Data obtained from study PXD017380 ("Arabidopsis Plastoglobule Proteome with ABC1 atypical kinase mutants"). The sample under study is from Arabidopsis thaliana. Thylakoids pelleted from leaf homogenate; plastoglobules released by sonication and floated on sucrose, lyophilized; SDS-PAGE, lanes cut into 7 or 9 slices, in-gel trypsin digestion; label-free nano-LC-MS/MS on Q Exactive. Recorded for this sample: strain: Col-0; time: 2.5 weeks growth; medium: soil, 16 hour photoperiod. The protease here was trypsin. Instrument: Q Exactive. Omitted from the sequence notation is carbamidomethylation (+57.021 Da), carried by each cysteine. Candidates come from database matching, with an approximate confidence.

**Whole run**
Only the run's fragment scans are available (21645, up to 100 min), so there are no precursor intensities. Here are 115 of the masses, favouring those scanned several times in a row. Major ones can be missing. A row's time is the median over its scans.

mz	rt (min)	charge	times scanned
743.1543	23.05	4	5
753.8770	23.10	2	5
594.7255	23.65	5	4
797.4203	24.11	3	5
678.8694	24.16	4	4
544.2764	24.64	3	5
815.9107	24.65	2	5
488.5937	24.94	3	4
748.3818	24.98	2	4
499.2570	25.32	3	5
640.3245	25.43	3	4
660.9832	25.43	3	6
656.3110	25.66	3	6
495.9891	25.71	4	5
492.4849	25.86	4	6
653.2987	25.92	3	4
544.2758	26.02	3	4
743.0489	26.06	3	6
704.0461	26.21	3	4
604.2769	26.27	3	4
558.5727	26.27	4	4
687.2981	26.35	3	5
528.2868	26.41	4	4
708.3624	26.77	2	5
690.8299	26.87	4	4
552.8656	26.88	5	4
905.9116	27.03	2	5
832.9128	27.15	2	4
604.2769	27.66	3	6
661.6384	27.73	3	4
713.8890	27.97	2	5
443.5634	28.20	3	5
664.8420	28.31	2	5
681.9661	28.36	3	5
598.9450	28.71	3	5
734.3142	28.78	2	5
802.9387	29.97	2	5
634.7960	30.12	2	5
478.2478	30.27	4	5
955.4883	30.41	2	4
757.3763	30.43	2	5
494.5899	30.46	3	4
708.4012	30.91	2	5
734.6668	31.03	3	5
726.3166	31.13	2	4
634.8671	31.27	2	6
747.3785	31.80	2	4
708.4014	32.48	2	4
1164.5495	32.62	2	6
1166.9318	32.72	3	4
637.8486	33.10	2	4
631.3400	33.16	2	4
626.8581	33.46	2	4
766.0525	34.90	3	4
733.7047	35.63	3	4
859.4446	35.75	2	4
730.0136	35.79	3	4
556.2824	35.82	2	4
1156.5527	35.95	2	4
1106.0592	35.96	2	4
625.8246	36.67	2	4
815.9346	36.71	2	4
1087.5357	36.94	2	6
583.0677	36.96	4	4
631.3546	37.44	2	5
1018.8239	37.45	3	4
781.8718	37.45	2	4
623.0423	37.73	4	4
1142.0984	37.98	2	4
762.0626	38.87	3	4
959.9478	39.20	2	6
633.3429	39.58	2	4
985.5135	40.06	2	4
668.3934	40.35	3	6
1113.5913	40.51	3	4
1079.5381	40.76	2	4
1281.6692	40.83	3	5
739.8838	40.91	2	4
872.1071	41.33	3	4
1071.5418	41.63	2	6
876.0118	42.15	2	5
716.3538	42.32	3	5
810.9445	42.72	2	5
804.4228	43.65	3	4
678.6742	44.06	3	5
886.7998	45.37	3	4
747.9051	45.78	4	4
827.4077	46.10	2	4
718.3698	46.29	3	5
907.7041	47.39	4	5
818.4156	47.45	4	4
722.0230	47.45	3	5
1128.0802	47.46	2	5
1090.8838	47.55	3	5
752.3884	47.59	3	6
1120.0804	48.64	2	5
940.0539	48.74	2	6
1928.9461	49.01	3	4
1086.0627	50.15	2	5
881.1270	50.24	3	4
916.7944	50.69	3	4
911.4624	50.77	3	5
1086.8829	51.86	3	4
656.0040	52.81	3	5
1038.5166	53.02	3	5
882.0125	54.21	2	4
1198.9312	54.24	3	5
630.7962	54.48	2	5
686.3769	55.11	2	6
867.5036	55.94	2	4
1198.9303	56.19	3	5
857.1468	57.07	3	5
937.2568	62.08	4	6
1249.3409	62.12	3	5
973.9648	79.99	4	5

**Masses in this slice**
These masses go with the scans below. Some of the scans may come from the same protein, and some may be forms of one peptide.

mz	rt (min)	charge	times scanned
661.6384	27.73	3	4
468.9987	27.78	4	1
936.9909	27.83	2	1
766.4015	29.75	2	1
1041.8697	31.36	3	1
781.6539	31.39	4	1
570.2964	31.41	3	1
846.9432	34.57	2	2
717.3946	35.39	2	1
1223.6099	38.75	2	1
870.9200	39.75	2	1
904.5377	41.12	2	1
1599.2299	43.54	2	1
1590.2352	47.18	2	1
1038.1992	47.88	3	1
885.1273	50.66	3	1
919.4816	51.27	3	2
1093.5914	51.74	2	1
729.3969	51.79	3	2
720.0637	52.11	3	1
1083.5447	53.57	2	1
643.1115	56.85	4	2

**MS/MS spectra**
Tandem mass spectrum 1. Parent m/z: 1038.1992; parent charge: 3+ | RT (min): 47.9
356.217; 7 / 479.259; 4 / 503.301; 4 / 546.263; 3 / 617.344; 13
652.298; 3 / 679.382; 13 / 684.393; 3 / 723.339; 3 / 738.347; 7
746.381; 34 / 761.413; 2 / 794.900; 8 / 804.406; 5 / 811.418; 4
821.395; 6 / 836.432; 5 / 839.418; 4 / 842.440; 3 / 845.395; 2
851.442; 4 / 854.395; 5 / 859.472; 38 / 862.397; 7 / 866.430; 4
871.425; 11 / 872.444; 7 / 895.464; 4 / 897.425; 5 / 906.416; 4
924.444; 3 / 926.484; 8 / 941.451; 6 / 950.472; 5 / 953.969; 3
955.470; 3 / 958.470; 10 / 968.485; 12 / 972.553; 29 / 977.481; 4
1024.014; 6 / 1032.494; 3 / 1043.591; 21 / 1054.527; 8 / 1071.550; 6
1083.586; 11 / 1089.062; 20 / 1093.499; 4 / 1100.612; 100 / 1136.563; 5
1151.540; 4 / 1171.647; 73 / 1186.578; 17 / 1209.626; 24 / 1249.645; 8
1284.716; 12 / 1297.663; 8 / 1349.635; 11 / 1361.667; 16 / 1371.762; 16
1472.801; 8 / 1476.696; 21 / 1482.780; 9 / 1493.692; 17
Call: IIELNNNM[Oxidation]IDYSGFTSLAGALLENNTIR
Confidence in the match: confident, 99%
Other possibilities: -
From: RNI-like superfamily protein (EMB2004, Q93ZV8)
Explained peaks: 356.217 -> b3; 503.301 -> y4; 617.344 -> y5; 679.382 -> b6-H2O; 746.381 -> y6; 811.418 -> b7; 842.440 -> y7-NH3; 859.472 -> y7; 941.451 -> b8-NH3; 955.470 -> y18-NH3 2+; 958.470 -> b8; 972.553 -> y8; 1043.591 -> y9; 1054.527 -> b9-NH3; 1071.550 -> b9; 1083.586 -> y10-NH3; 1100.612 -> y10; 1171.647 -> y11; 1186.578 -> b10; 1284.716 -> y12; 1349.635 -> b11; 1371.762 -> y13; 1472.801 -> y14; 1476.696 -> b13-NH3; 1493.692 -> b13

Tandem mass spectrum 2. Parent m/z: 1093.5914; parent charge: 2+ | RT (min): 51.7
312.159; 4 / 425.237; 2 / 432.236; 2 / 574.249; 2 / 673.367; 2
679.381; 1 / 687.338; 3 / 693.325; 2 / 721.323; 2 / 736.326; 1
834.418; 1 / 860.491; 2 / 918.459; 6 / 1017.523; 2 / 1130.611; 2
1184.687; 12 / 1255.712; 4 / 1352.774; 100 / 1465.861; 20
Call: FDFPDVLPAPLNGIW[Dioxidation]AILR
Confidence in the match: unlikely, 35%
Other possibilities: anything else - likely, 65%
From: 15-cis-phytoene desaturase, chloroplastic/chromoplastic (PDS, Q07356), if the peptide is right
Explained peaks: 312.159 -> int PDV; 673.367 -> y5-NH3; 693.325 -> a6; 721.323 -> b6; 834.418 -> b7; 1184.687 -> y10; 1255.712 -> y11; 1352.774 -> y12; 1465.861 -> y13

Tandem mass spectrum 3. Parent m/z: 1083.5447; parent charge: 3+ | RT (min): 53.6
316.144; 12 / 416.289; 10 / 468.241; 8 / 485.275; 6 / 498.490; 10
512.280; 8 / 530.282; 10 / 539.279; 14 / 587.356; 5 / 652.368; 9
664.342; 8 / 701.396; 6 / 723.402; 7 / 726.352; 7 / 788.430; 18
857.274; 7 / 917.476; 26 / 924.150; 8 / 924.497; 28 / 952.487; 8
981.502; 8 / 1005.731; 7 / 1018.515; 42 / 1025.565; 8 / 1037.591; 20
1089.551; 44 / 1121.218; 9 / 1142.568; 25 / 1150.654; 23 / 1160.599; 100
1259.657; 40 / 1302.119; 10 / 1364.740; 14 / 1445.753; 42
Call: TVDLTPAAVEAIAESFGEWVAATESNGNGVIK picked at isotope +2
Confidence in the match: probable, 90%
Other possibilities: -
From: phosphoglucomutase (alpha-D-glucose-1,6-bisphosphate-dependent) (AT9943_LOCUS5174, A0A7G2E3S3)
Explained peaks: 416.289 -> y4; 512.280 -> b5-H2O; 530.282 -> b5; 587.356 -> y6; 701.396 -> y7; 788.430 -> y8; 917.476 -> y9; 1018.515 -> y10; 1089.551 -> y11; 1142.568 -> y12-H2O; 1160.599 -> y12; 1259.657 -> y13; 1302.119 -> y26-NH3 2+; 1445.753 -> y14

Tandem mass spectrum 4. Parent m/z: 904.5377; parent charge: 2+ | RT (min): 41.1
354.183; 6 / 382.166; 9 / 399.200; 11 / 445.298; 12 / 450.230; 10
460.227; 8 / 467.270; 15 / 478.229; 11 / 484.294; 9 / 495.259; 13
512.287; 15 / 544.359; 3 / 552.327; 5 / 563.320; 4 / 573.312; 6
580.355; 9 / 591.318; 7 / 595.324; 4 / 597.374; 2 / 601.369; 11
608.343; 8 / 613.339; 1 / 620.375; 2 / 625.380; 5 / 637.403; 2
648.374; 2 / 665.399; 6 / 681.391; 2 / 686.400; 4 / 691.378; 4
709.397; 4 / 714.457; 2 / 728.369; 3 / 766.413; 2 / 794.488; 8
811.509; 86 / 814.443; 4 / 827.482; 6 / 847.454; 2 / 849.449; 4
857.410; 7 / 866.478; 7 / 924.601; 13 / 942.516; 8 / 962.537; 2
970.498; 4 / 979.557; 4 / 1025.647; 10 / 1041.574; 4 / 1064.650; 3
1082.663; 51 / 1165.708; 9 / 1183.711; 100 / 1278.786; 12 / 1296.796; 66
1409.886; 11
Call: LGNNLLTGTIPLGVANLK
Confidence in the match: confident, 99%
Other possibilities: -
From: Leucine-rich repeat-containing N-terminal plant-type domain-containing protein (C24_LOCUS3299, A0A5S9WLJ4)
Explained peaks: 399.200 -> b4; 484.294 -> a5; 495.259 -> b5-NH3; 512.287 -> b5; 601.369 -> y6; 608.343 -> b6-NH3; 709.397 -> b7-NH3; 714.457 -> y7; 766.413 -> b8-NH3; 794.488 -> y8-NH3; 811.509 -> y8; 866.478 -> b9-H2O; 924.601 -> y9; 979.557 -> b10-H2O; 1025.647 -> y10; 1064.650 -> y11-H2O; 1082.663 -> y11; 1165.708 -> y12-H2O; 1183.711 -> y12; 1278.786 -> y13-H2O; 1296.796 -> y13; 1409.886 -> y14

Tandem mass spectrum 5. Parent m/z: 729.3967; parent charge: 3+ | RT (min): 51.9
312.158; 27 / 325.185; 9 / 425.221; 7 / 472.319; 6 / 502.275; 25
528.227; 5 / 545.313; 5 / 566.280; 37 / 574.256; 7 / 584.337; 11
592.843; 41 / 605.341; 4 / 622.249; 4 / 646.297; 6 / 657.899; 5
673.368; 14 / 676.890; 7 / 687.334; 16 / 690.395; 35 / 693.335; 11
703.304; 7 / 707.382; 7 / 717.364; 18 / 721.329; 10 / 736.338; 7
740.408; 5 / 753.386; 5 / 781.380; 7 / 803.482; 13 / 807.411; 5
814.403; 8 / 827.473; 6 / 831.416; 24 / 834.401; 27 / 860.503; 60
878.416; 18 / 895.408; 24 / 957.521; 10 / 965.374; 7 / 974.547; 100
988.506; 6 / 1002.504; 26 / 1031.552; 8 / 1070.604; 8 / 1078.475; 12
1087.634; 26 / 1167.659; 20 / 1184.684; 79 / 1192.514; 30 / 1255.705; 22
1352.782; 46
Call: FDFPDVLPAPLNGIW[Dioxidation]AILR
Confidence in the match: probable, 90%
Other possibilities: -
From: 15-cis-phytoene desaturase, chloroplastic/chromoplastic (PDS, Q07356)
Explained peaks: 312.158 -> int PDV; 472.319 -> y4; 584.337 -> y10-NH3 2+; 592.843 -> y10 2+; 622.249 -> b5; 673.368 -> y5-NH3; 676.890 -> y12 2+; 690.395 -> y5; 703.304 -> b6-H2O; 721.329 -> b6; 803.482 -> y6; 834.401 -> b7; 860.503 -> y7; 957.521 -> y8-NH3; 974.547 -> y8; 1002.504 -> b9; 1070.604 -> y9-NH3; 1087.634 -> y9; 1167.659 -> y10-NH3; 1184.684 -> y10; 1255.705 -> y11; 1352.782 -> y12

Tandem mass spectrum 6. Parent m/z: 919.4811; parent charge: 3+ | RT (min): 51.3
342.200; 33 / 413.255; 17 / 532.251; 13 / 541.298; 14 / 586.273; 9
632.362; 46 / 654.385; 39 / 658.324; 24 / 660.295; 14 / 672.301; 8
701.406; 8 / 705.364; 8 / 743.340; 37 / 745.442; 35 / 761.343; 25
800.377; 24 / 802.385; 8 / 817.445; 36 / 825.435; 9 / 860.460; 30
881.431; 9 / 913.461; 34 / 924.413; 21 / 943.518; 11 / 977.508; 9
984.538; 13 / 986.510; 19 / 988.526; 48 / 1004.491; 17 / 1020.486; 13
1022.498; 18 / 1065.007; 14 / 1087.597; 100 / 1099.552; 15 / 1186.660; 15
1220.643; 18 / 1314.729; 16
Call: LVEDEVDIPTLAM[Oxidation]QVVQDLPNVFR
Confidence in the match: probable, 90%
Other possibilities: -
From: Protein ACTIVITY OF BC1 COMPLEX KINASE 1, chloroplastic (ABC1K1, Q8RWG1)
Explained peaks: 342.200 -> b3; 586.273 -> b5; 632.362 -> y5; 658.324 -> int PTLAM[Oxidation]Q; 745.442 -> y6; 800.377 -> b7; 860.460 -> y7; 913.461 -> b8; 988.526 -> y8; 1087.597 -> y9; 1186.660 -> y10; 1314.729 -> y11

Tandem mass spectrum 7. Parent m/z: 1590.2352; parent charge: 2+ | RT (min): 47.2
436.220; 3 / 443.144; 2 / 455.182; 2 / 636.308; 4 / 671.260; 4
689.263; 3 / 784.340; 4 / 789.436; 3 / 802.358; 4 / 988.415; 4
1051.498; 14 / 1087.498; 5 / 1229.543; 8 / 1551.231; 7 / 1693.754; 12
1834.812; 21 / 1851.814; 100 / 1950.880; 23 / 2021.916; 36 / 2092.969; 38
Call: EVEDSELADVAAVSAGNNDEIGNMIAEAMSK
Confidence in the match: probable, 90%
Other possibilities: -
From: Chaperonin 60 subunit beta 1, chloroplastic (CPN60B1, P21240)
Explained peaks: 436.220 -> y4; 455.182 -> b4-H2O; 636.308 -> y6; 671.260 -> b6-H2O; 689.263 -> b6; 784.340 -> b7-H2O; 802.358 -> b7; 988.415 -> b9; 1051.498 -> y10; 1087.498 -> b10; 1229.543 -> b12; 1693.754 -> y16; 1834.812 -> y18-NH3; 1851.814 -> y18; 1950.880 -> y19; 2021.916 -> y20; 2092.969 -> y21

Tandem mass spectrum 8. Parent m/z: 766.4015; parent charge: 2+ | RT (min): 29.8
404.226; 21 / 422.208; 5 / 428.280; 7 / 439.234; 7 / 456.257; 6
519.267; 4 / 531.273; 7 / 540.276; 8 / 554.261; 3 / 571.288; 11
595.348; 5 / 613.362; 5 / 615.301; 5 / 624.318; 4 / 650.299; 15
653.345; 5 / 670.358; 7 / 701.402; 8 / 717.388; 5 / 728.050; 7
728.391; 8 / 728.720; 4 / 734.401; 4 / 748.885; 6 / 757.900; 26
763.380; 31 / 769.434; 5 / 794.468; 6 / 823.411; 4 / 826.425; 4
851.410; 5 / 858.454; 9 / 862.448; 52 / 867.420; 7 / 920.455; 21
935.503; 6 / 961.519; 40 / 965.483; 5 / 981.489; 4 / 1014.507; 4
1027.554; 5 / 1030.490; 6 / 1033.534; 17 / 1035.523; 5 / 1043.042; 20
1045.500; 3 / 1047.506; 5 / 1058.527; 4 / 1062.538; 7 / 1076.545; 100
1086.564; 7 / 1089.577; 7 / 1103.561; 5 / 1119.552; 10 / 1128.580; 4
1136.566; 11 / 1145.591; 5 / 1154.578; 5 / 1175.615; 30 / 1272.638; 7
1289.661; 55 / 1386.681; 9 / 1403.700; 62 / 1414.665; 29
Call: KNNVDVVIMDTAGR
Confidence in the match: confident, 99%
Other possibilities: -
From: Signal recognition particle subunit SRP54, chloroplastic (FFC, P37107)
Explained peaks: 404.226 -> y4; 439.234 -> b4-NH3; 456.257 -> b4; 554.261 -> b5-NH3; 571.288 -> b5; 650.299 -> y6; 670.358 -> b6; 757.900 -> precursor-NH3 2+; 763.380 -> y7; 769.434 -> b7; 862.448 -> y8; 961.519 -> y9; 1058.527 -> y10-H2O; 1076.545 -> y10; 1128.580 -> b10; 1175.615 -> y11; 1272.638 -> y12-NH3; 1289.661 -> y12; 1386.681 -> y13-NH3; 1403.700 -> y13

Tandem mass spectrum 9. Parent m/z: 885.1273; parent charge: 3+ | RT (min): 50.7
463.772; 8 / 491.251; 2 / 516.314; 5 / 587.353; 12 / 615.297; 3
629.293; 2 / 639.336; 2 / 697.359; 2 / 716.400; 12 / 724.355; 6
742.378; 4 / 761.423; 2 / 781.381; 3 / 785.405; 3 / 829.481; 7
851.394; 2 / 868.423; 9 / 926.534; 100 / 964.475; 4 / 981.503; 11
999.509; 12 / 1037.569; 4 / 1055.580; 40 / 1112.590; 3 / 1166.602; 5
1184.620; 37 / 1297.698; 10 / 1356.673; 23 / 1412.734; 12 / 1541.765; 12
Call: LAGSNEGIGSLIEDLEEPLEAVELR
Confidence in the match: confident, 99%
Other possibilities: -
From: phosphoglucomutase (alpha-D-glucose-1,6-bisphosphate-dependent) (AT9943_LOCUS5174, A0A7G2E3S3)
Explained peaks: 463.772 -> y8 2+; 516.314 -> y4; 587.353 -> y5; 629.293 -> b7; 639.336 -> int PLEAVE; 716.400 -> y6; 724.355 -> b8-H2O; 742.378 -> b8; 781.381 -> b9-H2O; 829.481 -> y7; 868.423 -> b10-H2O; 926.534 -> y8; 981.503 -> b11-H2O; 999.509 -> b11; 1037.569 -> y9-H2O; 1055.580 -> y9; 1112.590 -> b12; 1166.602 -> y10-H2O; 1184.620 -> y10; 1297.698 -> y11; 1356.673 -> b14; 1412.734 -> y12; 1541.765 -> y13

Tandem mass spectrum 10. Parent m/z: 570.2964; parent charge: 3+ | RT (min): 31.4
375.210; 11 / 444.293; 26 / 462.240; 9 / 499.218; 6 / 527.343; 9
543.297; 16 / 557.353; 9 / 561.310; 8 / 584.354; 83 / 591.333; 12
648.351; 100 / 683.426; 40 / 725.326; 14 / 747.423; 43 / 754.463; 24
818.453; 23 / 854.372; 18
Call: FVQSVSDQAVGM[Oxidation]GVIR
Confidence in the match: confident, 99%
Other possibilities: -
From: Signal recognition particle subunit SRP54, chloroplastic (FFC, P37107)
Explained peaks: 375.210 -> b3; 444.293 -> y4; 462.240 -> b4; 543.297 -> b5-H2O; 561.310 -> b5; 584.354 -> y6-CH4SO; 591.333 -> y5; 648.351 -> y6; 683.426 -> y7-CH4SO; 747.423 -> y7; 754.463 -> y8-CH4SO; 818.453 -> y8

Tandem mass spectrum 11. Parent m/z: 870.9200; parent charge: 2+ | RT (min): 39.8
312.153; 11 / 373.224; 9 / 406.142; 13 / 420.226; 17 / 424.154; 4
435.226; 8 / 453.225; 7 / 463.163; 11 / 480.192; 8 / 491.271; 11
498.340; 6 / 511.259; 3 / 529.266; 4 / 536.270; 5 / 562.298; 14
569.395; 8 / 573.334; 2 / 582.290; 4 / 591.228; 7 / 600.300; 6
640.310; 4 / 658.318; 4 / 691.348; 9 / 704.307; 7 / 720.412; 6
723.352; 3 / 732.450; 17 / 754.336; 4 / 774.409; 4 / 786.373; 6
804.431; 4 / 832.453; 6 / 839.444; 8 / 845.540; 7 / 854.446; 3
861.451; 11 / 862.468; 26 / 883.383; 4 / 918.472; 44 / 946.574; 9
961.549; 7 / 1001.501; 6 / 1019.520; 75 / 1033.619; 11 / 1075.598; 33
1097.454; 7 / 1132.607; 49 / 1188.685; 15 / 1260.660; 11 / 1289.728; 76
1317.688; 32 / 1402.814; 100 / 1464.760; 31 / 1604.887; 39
Call: EM[Oxidation]FGQLTGGLEAAWSK
Confidence in the match: confident, 99%
Other possibilities: -
From: Signal recognition particle subunit SRP54, chloroplastic (FFC, P37107)
Explained peaks: 406.142 -> b3-H2O; 420.226 -> y3; 424.154 -> b3; 463.163 -> b4-H2O; 480.192 -> int M[Oxidation]FGQ; 491.271 -> y4; 562.298 -> y5; 591.228 -> b5-H2O; 658.318 -> b6-CH4SO; 691.348 -> y6; 704.307 -> b6-H2O; 804.431 -> y7; 861.451 -> y8; 918.472 -> y9; 1001.501 -> y10-H2O; 1019.520 -> y10; 1132.607 -> y11; 1260.660 -> y12; 1317.688 -> y13; 1464.760 -> y14

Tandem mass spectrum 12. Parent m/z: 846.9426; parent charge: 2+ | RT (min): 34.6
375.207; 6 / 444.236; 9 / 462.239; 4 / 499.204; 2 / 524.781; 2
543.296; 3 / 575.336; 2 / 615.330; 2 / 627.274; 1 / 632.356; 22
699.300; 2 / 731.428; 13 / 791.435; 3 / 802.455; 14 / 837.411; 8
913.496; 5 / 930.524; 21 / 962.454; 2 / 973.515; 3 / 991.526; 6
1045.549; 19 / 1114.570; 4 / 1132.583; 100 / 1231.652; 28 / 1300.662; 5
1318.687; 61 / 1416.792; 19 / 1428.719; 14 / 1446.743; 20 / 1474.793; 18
Against scan 10, the neutral mass is about 16.00 Da lighter. Shared peaks include scan 10's b3 and b4. Moved by the same mass: that scan's y5 to 575.336, y6 to 632.356, y7 to 731.428.
Call: FVQSVSDQAVGMGVIR
Confidence in the match: confident, 99%
Other possibilities: -
From: Signal recognition particle subunit SRP54, chloroplastic (FFC, P37107)
Explained peaks: 375.207 -> b3; 462.239 -> b4; 543.296 -> b5-H2O; 575.336 -> y5; 615.330 -> y6-NH3; 632.356 -> y6; 731.428 -> y7; 913.496 -> y9-NH3; 930.524 -> y9; 962.454 -> b9; 1045.549 -> y10; 1114.570 -> y11-H2O; 1132.583 -> y11; 1231.652 -> y12; 1300.662 -> y13-H2O; 1318.687 -> y13; 1446.743 -> y14

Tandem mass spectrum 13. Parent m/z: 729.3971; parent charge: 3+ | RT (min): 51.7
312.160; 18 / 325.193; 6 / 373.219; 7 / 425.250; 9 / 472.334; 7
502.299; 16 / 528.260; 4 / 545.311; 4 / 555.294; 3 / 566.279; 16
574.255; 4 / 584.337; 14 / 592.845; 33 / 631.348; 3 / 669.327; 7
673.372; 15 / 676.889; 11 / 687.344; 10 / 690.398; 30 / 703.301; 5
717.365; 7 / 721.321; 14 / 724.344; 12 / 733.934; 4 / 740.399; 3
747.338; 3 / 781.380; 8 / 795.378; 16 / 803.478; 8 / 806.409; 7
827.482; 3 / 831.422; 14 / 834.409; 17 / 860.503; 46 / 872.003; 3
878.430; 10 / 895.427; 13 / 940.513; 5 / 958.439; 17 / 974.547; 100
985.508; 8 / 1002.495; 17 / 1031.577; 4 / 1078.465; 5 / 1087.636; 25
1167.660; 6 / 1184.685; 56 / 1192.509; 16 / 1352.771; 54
Same precursor as scan 5 and at about the same time. Shared peaks include that scan's y6, y7, y8, y9, y10, y10 2+, y12 and y12 2+.
Call: FDFPDVLPAPLNGIW[Dioxidation]AILR
Confidence in the match: probable, 90%
Other possibilities: -
From: 15-cis-phytoene desaturase, chloroplastic/chromoplastic (PDS, Q07356)
Explained peaks: 472.334 -> y4; 584.337 -> y10-NH3 2+; 592.845 -> y10 2+; 673.372 -> y5-NH3; 676.889 -> y12 2+; 690.398 -> y5; 703.301 -> b6-H2O; 721.321 -> b6; 803.478 -> y6; 806.409 -> a7; 834.409 -> b7; 860.503 -> y7; 974.547 -> y8; 1002.495 -> b9; 1087.636 -> y9; 1167.660 -> y10-NH3; 1184.685 -> y10; 1352.771 -> y12

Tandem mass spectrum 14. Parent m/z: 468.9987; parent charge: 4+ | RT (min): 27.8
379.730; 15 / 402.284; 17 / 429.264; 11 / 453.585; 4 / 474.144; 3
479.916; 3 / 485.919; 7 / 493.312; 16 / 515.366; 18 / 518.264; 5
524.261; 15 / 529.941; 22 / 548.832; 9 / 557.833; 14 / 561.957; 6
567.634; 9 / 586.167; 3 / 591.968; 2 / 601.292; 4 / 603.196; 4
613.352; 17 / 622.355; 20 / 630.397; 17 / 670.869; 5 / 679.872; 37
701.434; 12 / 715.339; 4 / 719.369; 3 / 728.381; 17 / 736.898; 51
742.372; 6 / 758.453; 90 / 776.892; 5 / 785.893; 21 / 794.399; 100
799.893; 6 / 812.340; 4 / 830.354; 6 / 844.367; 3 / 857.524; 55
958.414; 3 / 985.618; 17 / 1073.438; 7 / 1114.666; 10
Call: ATLDNDEEKVGADIVKR
Confidence in the match: confident, 99%
Other possibilities: -
From: Chaperonin 60 subunit beta 1, chloroplastic (CPN60B1, P21240)
Explained peaks: 379.730 -> y7 2+; 402.284 -> y3; 429.264 -> y8 2+; 453.585 -> y12 3+; 493.312 -> y9 2+; 515.366 -> y4; 529.941 -> y14 3+; 548.832 -> y10-H2O 2+; 557.833 -> y10 2+; 567.634 -> y15 3+; 613.352 -> y11-H2O 2+; 622.355 -> y11 2+; 630.397 -> y5; 670.869 -> y12-H2O 2+; 679.872 -> y12 2+; 701.434 -> y6; 728.381 -> y13-NH3 2+; 736.898 -> y13 2+; 758.453 -> y7; 776.892 -> b15-H2O 2+; 785.893 -> b15 2+; 794.399 -> y14 2+; 857.524 -> y8; 985.618 -> y9; 1114.666 -> y10

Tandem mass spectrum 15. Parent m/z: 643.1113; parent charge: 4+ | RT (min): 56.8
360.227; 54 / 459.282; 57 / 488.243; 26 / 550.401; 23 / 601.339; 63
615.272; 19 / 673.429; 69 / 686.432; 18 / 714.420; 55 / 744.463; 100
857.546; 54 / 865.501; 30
Call: GGYPILIIAEDIEQEALATLVVNK
Confidence in the match: probable, 90%
Other possibilities: -
From: Chaperonin 60 subunit beta 1, chloroplastic (CPN60B1, P21240) (or a close relative)
Explained peaks: 360.227 -> y3; 488.243 -> b5; 550.401 -> int PILII; 601.339 -> b6; 673.429 -> y6; 714.420 -> b7; 744.463 -> y7; 857.546 -> y8

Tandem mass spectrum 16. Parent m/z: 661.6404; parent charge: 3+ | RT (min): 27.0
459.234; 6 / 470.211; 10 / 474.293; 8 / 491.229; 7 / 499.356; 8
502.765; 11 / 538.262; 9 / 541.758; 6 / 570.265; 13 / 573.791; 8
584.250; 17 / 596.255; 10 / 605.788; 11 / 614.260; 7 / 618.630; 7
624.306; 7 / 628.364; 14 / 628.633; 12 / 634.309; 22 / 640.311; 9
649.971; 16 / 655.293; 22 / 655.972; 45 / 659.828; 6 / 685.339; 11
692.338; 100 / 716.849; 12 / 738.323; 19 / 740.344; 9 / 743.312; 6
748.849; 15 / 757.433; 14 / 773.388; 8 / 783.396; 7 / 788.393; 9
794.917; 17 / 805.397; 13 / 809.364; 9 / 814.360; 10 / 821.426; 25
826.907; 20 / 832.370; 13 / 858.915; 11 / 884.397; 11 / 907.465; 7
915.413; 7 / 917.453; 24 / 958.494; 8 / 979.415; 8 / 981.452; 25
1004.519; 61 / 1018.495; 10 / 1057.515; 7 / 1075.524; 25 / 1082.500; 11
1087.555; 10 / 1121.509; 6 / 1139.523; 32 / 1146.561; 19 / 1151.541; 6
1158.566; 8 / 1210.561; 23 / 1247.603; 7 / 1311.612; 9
Call: EHSM[Oxidation]IFAM[Oxidation]PSKPGEFSR
Confidence in the match: probable, 90%
Other possibilities: -
From: 15-cis-phytoene desaturase, chloroplastic/chromoplastic (PDS, Q07356)
Explained peaks: 502.765 -> y9 2+; 538.262 -> y4; 596.255 -> b5-H2O; 614.260 -> b5; 618.630 -> y16 3+; 640.311 -> precursor-CH4SO 3+; 655.972 -> precursor-NH3 3+; 685.339 -> y12 2+; 692.338 -> y6; 743.312 -> b6-H2O; 814.360 -> b7-H2O; 826.907 -> y15-CH4SO 2+; 832.370 -> b7; 858.915 -> y15 2+; 907.465 -> y8; 979.415 -> b8; 1004.519 -> y9; 1087.555 -> y10-CH4SO; 1151.541 -> y10

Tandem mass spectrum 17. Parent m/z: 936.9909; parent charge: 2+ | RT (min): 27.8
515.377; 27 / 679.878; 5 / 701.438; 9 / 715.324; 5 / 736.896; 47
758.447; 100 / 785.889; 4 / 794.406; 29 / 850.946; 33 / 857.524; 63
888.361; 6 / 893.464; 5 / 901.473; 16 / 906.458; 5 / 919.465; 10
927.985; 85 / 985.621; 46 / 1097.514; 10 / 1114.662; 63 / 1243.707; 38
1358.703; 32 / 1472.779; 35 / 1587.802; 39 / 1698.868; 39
The same neutral mass as scan 14, in a different charge state and at about the same time. The peaks in common include scan 14's y6, y7, y8, y9, y10, y12 2+, y13 2+ and y14 2+.
Call: ATLDNDEEKVGADIVKR
Confidence in the match: confident, 99%
Other possibilities: -
From: Chaperonin 60 subunit beta 1, chloroplastic (CPN60B1, P21240)
Explained peaks: 515.377 -> y4; 679.878 -> y12 2+; 701.438 -> y6; 736.896 -> y13 2+; 758.447 -> y7; 785.889 -> b15 2+; 794.406 -> y14 2+; 850.946 -> y15 2+; 857.524 -> y8; 888.361 -> b8; 901.473 -> y16 2+; 927.985 -> precursor-H2O 2+; 985.621 -> y9; 1097.514 -> b10-H2O; 1114.662 -> y10; 1243.707 -> y11; 1472.779 -> y13; 1587.802 -> y14; 1698.868 -> b16

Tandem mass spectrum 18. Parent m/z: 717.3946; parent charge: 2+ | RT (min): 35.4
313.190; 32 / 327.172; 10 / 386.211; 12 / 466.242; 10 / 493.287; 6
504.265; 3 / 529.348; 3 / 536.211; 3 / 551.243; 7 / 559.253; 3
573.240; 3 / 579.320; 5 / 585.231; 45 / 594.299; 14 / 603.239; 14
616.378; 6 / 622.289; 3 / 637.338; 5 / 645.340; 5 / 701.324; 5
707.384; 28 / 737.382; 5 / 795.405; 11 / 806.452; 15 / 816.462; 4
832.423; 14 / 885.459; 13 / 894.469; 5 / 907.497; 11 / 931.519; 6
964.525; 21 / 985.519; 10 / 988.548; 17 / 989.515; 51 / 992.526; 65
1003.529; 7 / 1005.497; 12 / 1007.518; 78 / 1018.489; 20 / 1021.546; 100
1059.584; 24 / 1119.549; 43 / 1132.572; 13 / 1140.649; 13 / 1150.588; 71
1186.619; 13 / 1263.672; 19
Call: GILEGGTVLQYGAR
Confidence in the match: confident, 99%
Other possibilities: -
From: Electron transfer flavoprotein-ubiquinone oxidoreductase, mitochondrial (ETFQO, O22854)
Explained peaks: 466.242 -> y4; 594.299 -> y5; 707.384 -> y6; 806.452 -> y7; 907.497 -> y8; 964.525 -> y9; 1003.529 -> y10-H2O; 1021.546 -> y10; 1132.572 -> y11-H2O; 1150.588 -> y11; 1263.672 -> y12

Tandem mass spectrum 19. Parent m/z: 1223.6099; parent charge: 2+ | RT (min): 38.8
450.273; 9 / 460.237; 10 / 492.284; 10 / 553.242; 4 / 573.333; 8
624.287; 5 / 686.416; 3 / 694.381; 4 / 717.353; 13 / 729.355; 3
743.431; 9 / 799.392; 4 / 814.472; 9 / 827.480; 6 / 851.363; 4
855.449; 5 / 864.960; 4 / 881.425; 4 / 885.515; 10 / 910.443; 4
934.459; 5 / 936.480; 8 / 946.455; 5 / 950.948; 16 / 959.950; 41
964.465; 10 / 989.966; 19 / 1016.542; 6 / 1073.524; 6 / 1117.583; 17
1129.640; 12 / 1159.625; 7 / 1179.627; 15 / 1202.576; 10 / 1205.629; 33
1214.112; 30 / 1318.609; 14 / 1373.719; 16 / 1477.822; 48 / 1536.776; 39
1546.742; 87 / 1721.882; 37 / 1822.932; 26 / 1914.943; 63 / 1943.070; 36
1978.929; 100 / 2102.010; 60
Call: FGYNAATGKYEDLMAAGIIDPTK
Confidence in the match: confident, 99%
Other possibilities: -
From: Chaperonin 60 subunit beta 1, chloroplastic (CPN60B1, P21240) (or a close relative)
Explained peaks: 460.237 -> y4; 553.242 -> b5; 573.333 -> y5; 624.287 -> b6; 686.416 -> y6; 743.431 -> y7; 814.472 -> y8; 885.515 -> y9; 910.443 -> b9; 1016.542 -> y10; 1073.524 -> b10; 1129.640 -> y11; 1202.576 -> b11; 1373.719 -> y13; 1536.776 -> y14; 1721.882 -> y16; 1822.932 -> y17; 2102.010 -> b20

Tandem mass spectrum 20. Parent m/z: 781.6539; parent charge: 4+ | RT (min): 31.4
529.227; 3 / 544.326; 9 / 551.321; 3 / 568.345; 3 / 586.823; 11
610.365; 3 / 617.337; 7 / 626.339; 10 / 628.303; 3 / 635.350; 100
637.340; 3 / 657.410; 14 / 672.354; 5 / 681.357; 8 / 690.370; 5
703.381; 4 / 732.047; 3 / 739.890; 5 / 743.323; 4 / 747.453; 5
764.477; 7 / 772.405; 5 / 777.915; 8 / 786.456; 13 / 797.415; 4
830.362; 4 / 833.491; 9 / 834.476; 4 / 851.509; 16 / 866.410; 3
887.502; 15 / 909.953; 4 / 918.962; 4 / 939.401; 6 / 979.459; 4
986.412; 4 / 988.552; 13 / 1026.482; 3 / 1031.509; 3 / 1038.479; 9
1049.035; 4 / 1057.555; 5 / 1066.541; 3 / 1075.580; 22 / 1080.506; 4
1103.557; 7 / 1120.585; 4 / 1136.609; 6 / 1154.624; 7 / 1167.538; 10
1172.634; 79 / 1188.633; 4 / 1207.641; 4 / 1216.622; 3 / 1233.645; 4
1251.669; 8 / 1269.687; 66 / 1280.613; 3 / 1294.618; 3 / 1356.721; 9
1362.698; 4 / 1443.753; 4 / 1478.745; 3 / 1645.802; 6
Call: QLKPTPVSPDGSTAVDSSSPPSTTELQIQR
Confidence in the match: confident, 99%
Other possibilities: -
From: AT3g61870/F21F14_40 (F21F14.40, Q9M277)
Explained peaks: 529.227 -> int PDGSTA; 544.326 -> y4; 551.321 -> b5-NH3; 568.345 -> b5; 586.823 -> y10 2+; 626.339 -> y11-H2O 2+; 635.350 -> y11 2+; 657.410 -> y5; 681.357 -> b14-H2O 2+; 690.370 -> b14 2+; 747.453 -> b7-NH3; 764.477 -> b7; 786.456 -> y6; 797.415 -> b16 2+; 833.491 -> b8-H2O; 834.476 -> b8-NH3; 851.509 -> b8; 887.502 -> y7; 918.962 -> b19-H2O 2+; 988.552 -> y8; 1075.580 -> y9; 1154.624 -> y10-H2O; 1172.634 -> y10; 1207.641 -> b12; 1251.669 -> y11-H2O; 1269.687 -> y11; 1356.721 -> y12; 1362.698 -> b14-NH3; 1443.753 -> y13; 1645.802 -> y15

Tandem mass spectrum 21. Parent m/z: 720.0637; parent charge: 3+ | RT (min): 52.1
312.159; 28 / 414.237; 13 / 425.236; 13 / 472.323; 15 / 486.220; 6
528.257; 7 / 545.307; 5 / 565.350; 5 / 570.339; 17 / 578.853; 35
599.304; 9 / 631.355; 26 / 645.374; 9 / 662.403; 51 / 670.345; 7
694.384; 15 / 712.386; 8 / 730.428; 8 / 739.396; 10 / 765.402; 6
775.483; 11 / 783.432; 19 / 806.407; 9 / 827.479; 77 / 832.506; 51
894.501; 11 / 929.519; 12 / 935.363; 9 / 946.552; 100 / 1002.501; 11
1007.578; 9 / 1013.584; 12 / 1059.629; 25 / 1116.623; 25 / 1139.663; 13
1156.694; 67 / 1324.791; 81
Call: FDFPDVLPAPLNGIW[Trp->Kynurenin]AILR
Confidence in the match: possible, 40%
Other possibilities: anything else - possible, 60%
From: 15-cis-phytoene desaturase, chloroplastic/chromoplastic (PDS, Q07356), if the peptide is right
Explained peaks: 312.159 -> int PDV; 472.323 -> y4; 570.339 -> y10-NH3 2+; 578.853 -> y10 2+; 645.374 -> y5-NH3; 662.403 -> y5; 775.483 -> y6; 832.506 -> y7; 929.519 -> y8-NH3; 946.552 -> y8; 1002.501 -> b9; 1059.629 -> y9; 1139.663 -> y10-NH3; 1156.694 -> y10; 1324.791 -> y12

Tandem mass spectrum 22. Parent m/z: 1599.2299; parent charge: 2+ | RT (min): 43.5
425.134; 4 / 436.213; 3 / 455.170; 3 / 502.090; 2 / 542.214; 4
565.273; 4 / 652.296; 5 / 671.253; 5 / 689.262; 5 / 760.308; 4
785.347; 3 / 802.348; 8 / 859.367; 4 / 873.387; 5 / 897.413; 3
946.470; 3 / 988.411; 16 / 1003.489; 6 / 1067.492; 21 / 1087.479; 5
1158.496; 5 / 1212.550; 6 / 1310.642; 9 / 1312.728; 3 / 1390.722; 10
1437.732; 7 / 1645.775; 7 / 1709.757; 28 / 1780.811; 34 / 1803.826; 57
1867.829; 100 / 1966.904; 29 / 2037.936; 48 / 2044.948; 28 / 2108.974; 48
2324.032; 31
Call: EVEDSELADVAAVSAGNNDEIGNMIAEAM[Oxidation]SK picked at isotope +2
Confidence in the match: possible, 55%
Other possibilities: EVEDSELADVAAVSAGNNDEIGNM[Oxidation]IAEAMSK picked at isotope +2 - unlikely, 35%
The doubt is over which residue is modified.
From: Chaperonin 60 subunit beta 1, chloroplastic (CPN60B1, P21240)
Explained peaks (best match): 455.170 -> b4-H2O; 542.214 -> b5-H2O; 652.296 -> y6; 671.253 -> b6-H2O; 689.262 -> b6; 802.348 -> b7; 873.387 -> b8; 946.470 -> y9-CH4SO; 988.411 -> b9; 1003.489 -> y10-CH4SO; 1067.492 -> y10; 1087.479 -> b10; 1709.757 -> y16; 1780.811 -> y17; 1803.826 -> y18-CH4SO; 1867.829 -> y18; 1966.904 -> y19; 2037.936 -> y20; 2108.974 -> y21

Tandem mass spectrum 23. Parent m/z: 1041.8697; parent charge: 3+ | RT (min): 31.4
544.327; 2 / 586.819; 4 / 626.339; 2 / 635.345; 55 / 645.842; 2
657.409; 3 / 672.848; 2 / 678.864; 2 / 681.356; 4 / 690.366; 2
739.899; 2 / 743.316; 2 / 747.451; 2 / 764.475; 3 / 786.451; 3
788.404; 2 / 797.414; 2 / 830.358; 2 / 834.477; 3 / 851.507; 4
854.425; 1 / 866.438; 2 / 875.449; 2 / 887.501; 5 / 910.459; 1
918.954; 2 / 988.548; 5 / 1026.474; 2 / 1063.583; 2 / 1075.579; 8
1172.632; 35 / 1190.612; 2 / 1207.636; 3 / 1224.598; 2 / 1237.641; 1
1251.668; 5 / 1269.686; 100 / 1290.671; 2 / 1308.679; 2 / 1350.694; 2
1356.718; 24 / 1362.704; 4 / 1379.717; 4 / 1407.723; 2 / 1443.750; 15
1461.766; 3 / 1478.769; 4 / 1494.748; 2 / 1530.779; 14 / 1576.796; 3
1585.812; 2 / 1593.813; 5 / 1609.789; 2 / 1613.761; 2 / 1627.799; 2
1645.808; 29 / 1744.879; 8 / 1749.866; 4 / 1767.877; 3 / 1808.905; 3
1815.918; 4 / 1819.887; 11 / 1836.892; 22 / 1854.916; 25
Same neutral mass as scan 20, in a different charge state and at about the same time. The peaks in common include scan 20's y9, y10, y10 2+, y11, y11 2+, y12, y13 and y15.
Call: QLKPTPVSPDGSTAVDSSSPPSTTELQIQR
Confidence in the match: confident, 99%
Other possibilities: -
From: AT3g61870/F21F14_40 (F21F14.40, Q9M277)
Explained peaks: 544.327 -> y4; 586.819 -> y10 2+; 626.339 -> y11-H2O 2+; 635.345 -> y11 2+; 645.842 -> b13-H2O 2+; 657.409 -> y5; 678.864 -> y12 2+; 681.356 -> b14-H2O 2+; 690.366 -> b14 2+; 739.899 -> b15 2+; 747.451 -> b7-NH3; 764.475 -> b7; 786.451 -> y6; 788.404 -> b16-H2O 2+; 797.414 -> b16 2+; 834.477 -> b8-NH3; 851.507 -> b8; 887.501 -> y7; 918.954 -> b19-H2O 2+; 988.548 -> y8; 1063.583 -> b10; 1075.579 -> y9; 1172.632 -> y10; 1190.612 -> b12-NH3; 1207.636 -> b12; 1251.668 -> y11-H2O; 1269.686 -> y11; 1290.671 -> b13-H2O; 1308.679 -> b13; 1356.718 -> y12; 1362.704 -> b14-NH3; 1379.717 -> b14; 1443.750 -> y13; 1461.766 -> b15-NH3; 1530.779 -> y14; 1576.796 -> b16-NH3; 1593.813 -> b16; 1627.799 -> y15-H2O; 1645.808 -> y15; 1744.879 -> y16; 1749.866 -> b18-H2O; 1767.877 -> b18; 1815.918 -> y17; 1836.892 -> b19-H2O; 1854.916 -> b19

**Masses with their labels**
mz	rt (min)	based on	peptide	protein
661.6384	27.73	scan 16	EHSM[Oxidation]IFAM[Oxidation]PSKPGEFSR	PDS
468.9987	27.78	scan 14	ATLDNDEEKVGADIVKR	CPN60B1
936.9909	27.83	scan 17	ATLDNDEEKVGADIVKR	CPN60B1
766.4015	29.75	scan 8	KNNVDVVIMDTAGR	FFC
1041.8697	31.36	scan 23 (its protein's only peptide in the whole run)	QLKPTPVSPDGSTAVDSSSPPSTTELQIQR	F21F14.40 (rests on one peptide)
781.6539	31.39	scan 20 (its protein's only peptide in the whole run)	QLKPTPVSPDGSTAVDSSSPPSTTELQIQR	F21F14.40 (rests on one peptide)
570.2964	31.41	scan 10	FVQSVSDQAVGM[Oxidation]GVIR	FFC
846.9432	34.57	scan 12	FVQSVSDQAVGMGVIR	FFC
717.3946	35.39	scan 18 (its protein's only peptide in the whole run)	GILEGGTVLQYGAR	ETFQO (rests on one peptide)
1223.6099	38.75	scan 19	FGYNAATGKYEDLMAAGIIDPTK	CPN60B1 (or a close relative)
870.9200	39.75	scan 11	EM[Oxidation]FGQLTGGLEAAWSK	FFC
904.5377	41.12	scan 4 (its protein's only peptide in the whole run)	LGNNLLTGTIPLGVANLK	Leucine-rich repeat-containing N-terminal plant-type domain-containing protein (A0A5S9WLJ4) (rests on one peptide)
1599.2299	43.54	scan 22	EVEDSELADVAAVSAGNNDEIGNMIAEAM[Oxidation]SK picked at isotope +2 (site uncertain)	CPN60B1
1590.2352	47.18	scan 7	EVEDSELADVAAVSAGNNDEIGNMIAEAMSK	CPN60B1
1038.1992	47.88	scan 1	IIELNNNM[Oxidation]IDYSGFTSLAGALLENNTIR	RNI-like superfamily protein (Q93ZV8)
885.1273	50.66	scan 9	LAGSNEGIGSLIEDLEEPLEAVELR	phosphoglucomutase (alpha-D-glucose-1,6-bisphosphate-dependent) (A0A7G2E3S3)
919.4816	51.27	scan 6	LVEDEVDIPTLAM[Oxidation]QVVQDLPNVFR	ABC1K1
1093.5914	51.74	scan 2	FDFPDVLPAPLNGIW[Dioxidation]AILR (only a guess)	PDS, if the peptide is right
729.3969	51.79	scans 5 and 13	FDFPDVLPAPLNGIW[Dioxidation]AILR	PDS
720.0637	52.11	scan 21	FDFPDVLPAPLNGIW[Trp->Kynurenin]AILR (only a guess)	PDS, if the peptide is right
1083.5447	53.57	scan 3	TVDLTPAAVEAIAESFGEWVAATESNGNGVIK picked at isotope +2	phosphoglucomutase (alpha-D-glucose-1,6-bisphosphate-dependent) (A0A7G2E3S3)
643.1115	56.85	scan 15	GGYPILIIAEDIEQEALATLVVNK	CPN60B1 (or a close relative)

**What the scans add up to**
- Scans 3 and 9: 2 peptides of phosphoglucomutase (alpha-D-glucose-1,6-bisphosphate-dependent) (AT9943_LOCUS5174, A0A7G2E3S3). These scans cover residues 259-290 and 623-647 of its 783 residues.
- Scans 5, 13 and 16: 2 peptides of 15-cis-phytoene desaturase, chloroplastic/chromoplastic (PDS, Q07356). These scans cover residues 173-208 of its 566 residues. Scans 2 and 21 may belong here too.
- Scans 7, 14, 15, 17, 19 and 22: 4 peptides of Chaperonin 60 subunit beta 1, chloroplastic (CPN60B1, P21240). These scans cover residues 192-222, 297-320, 485-501 and 533-555 of its 600 residues. 2 of the peptides could also come from a close relative.
- Scans 8, 10, 11 and 12: 3 peptides of Signal recognition particle subunit SRP54, chloroplastic (FFC, P37107). These scans cover residues 76-91, 127-142 and 256-269 of its 564 residues.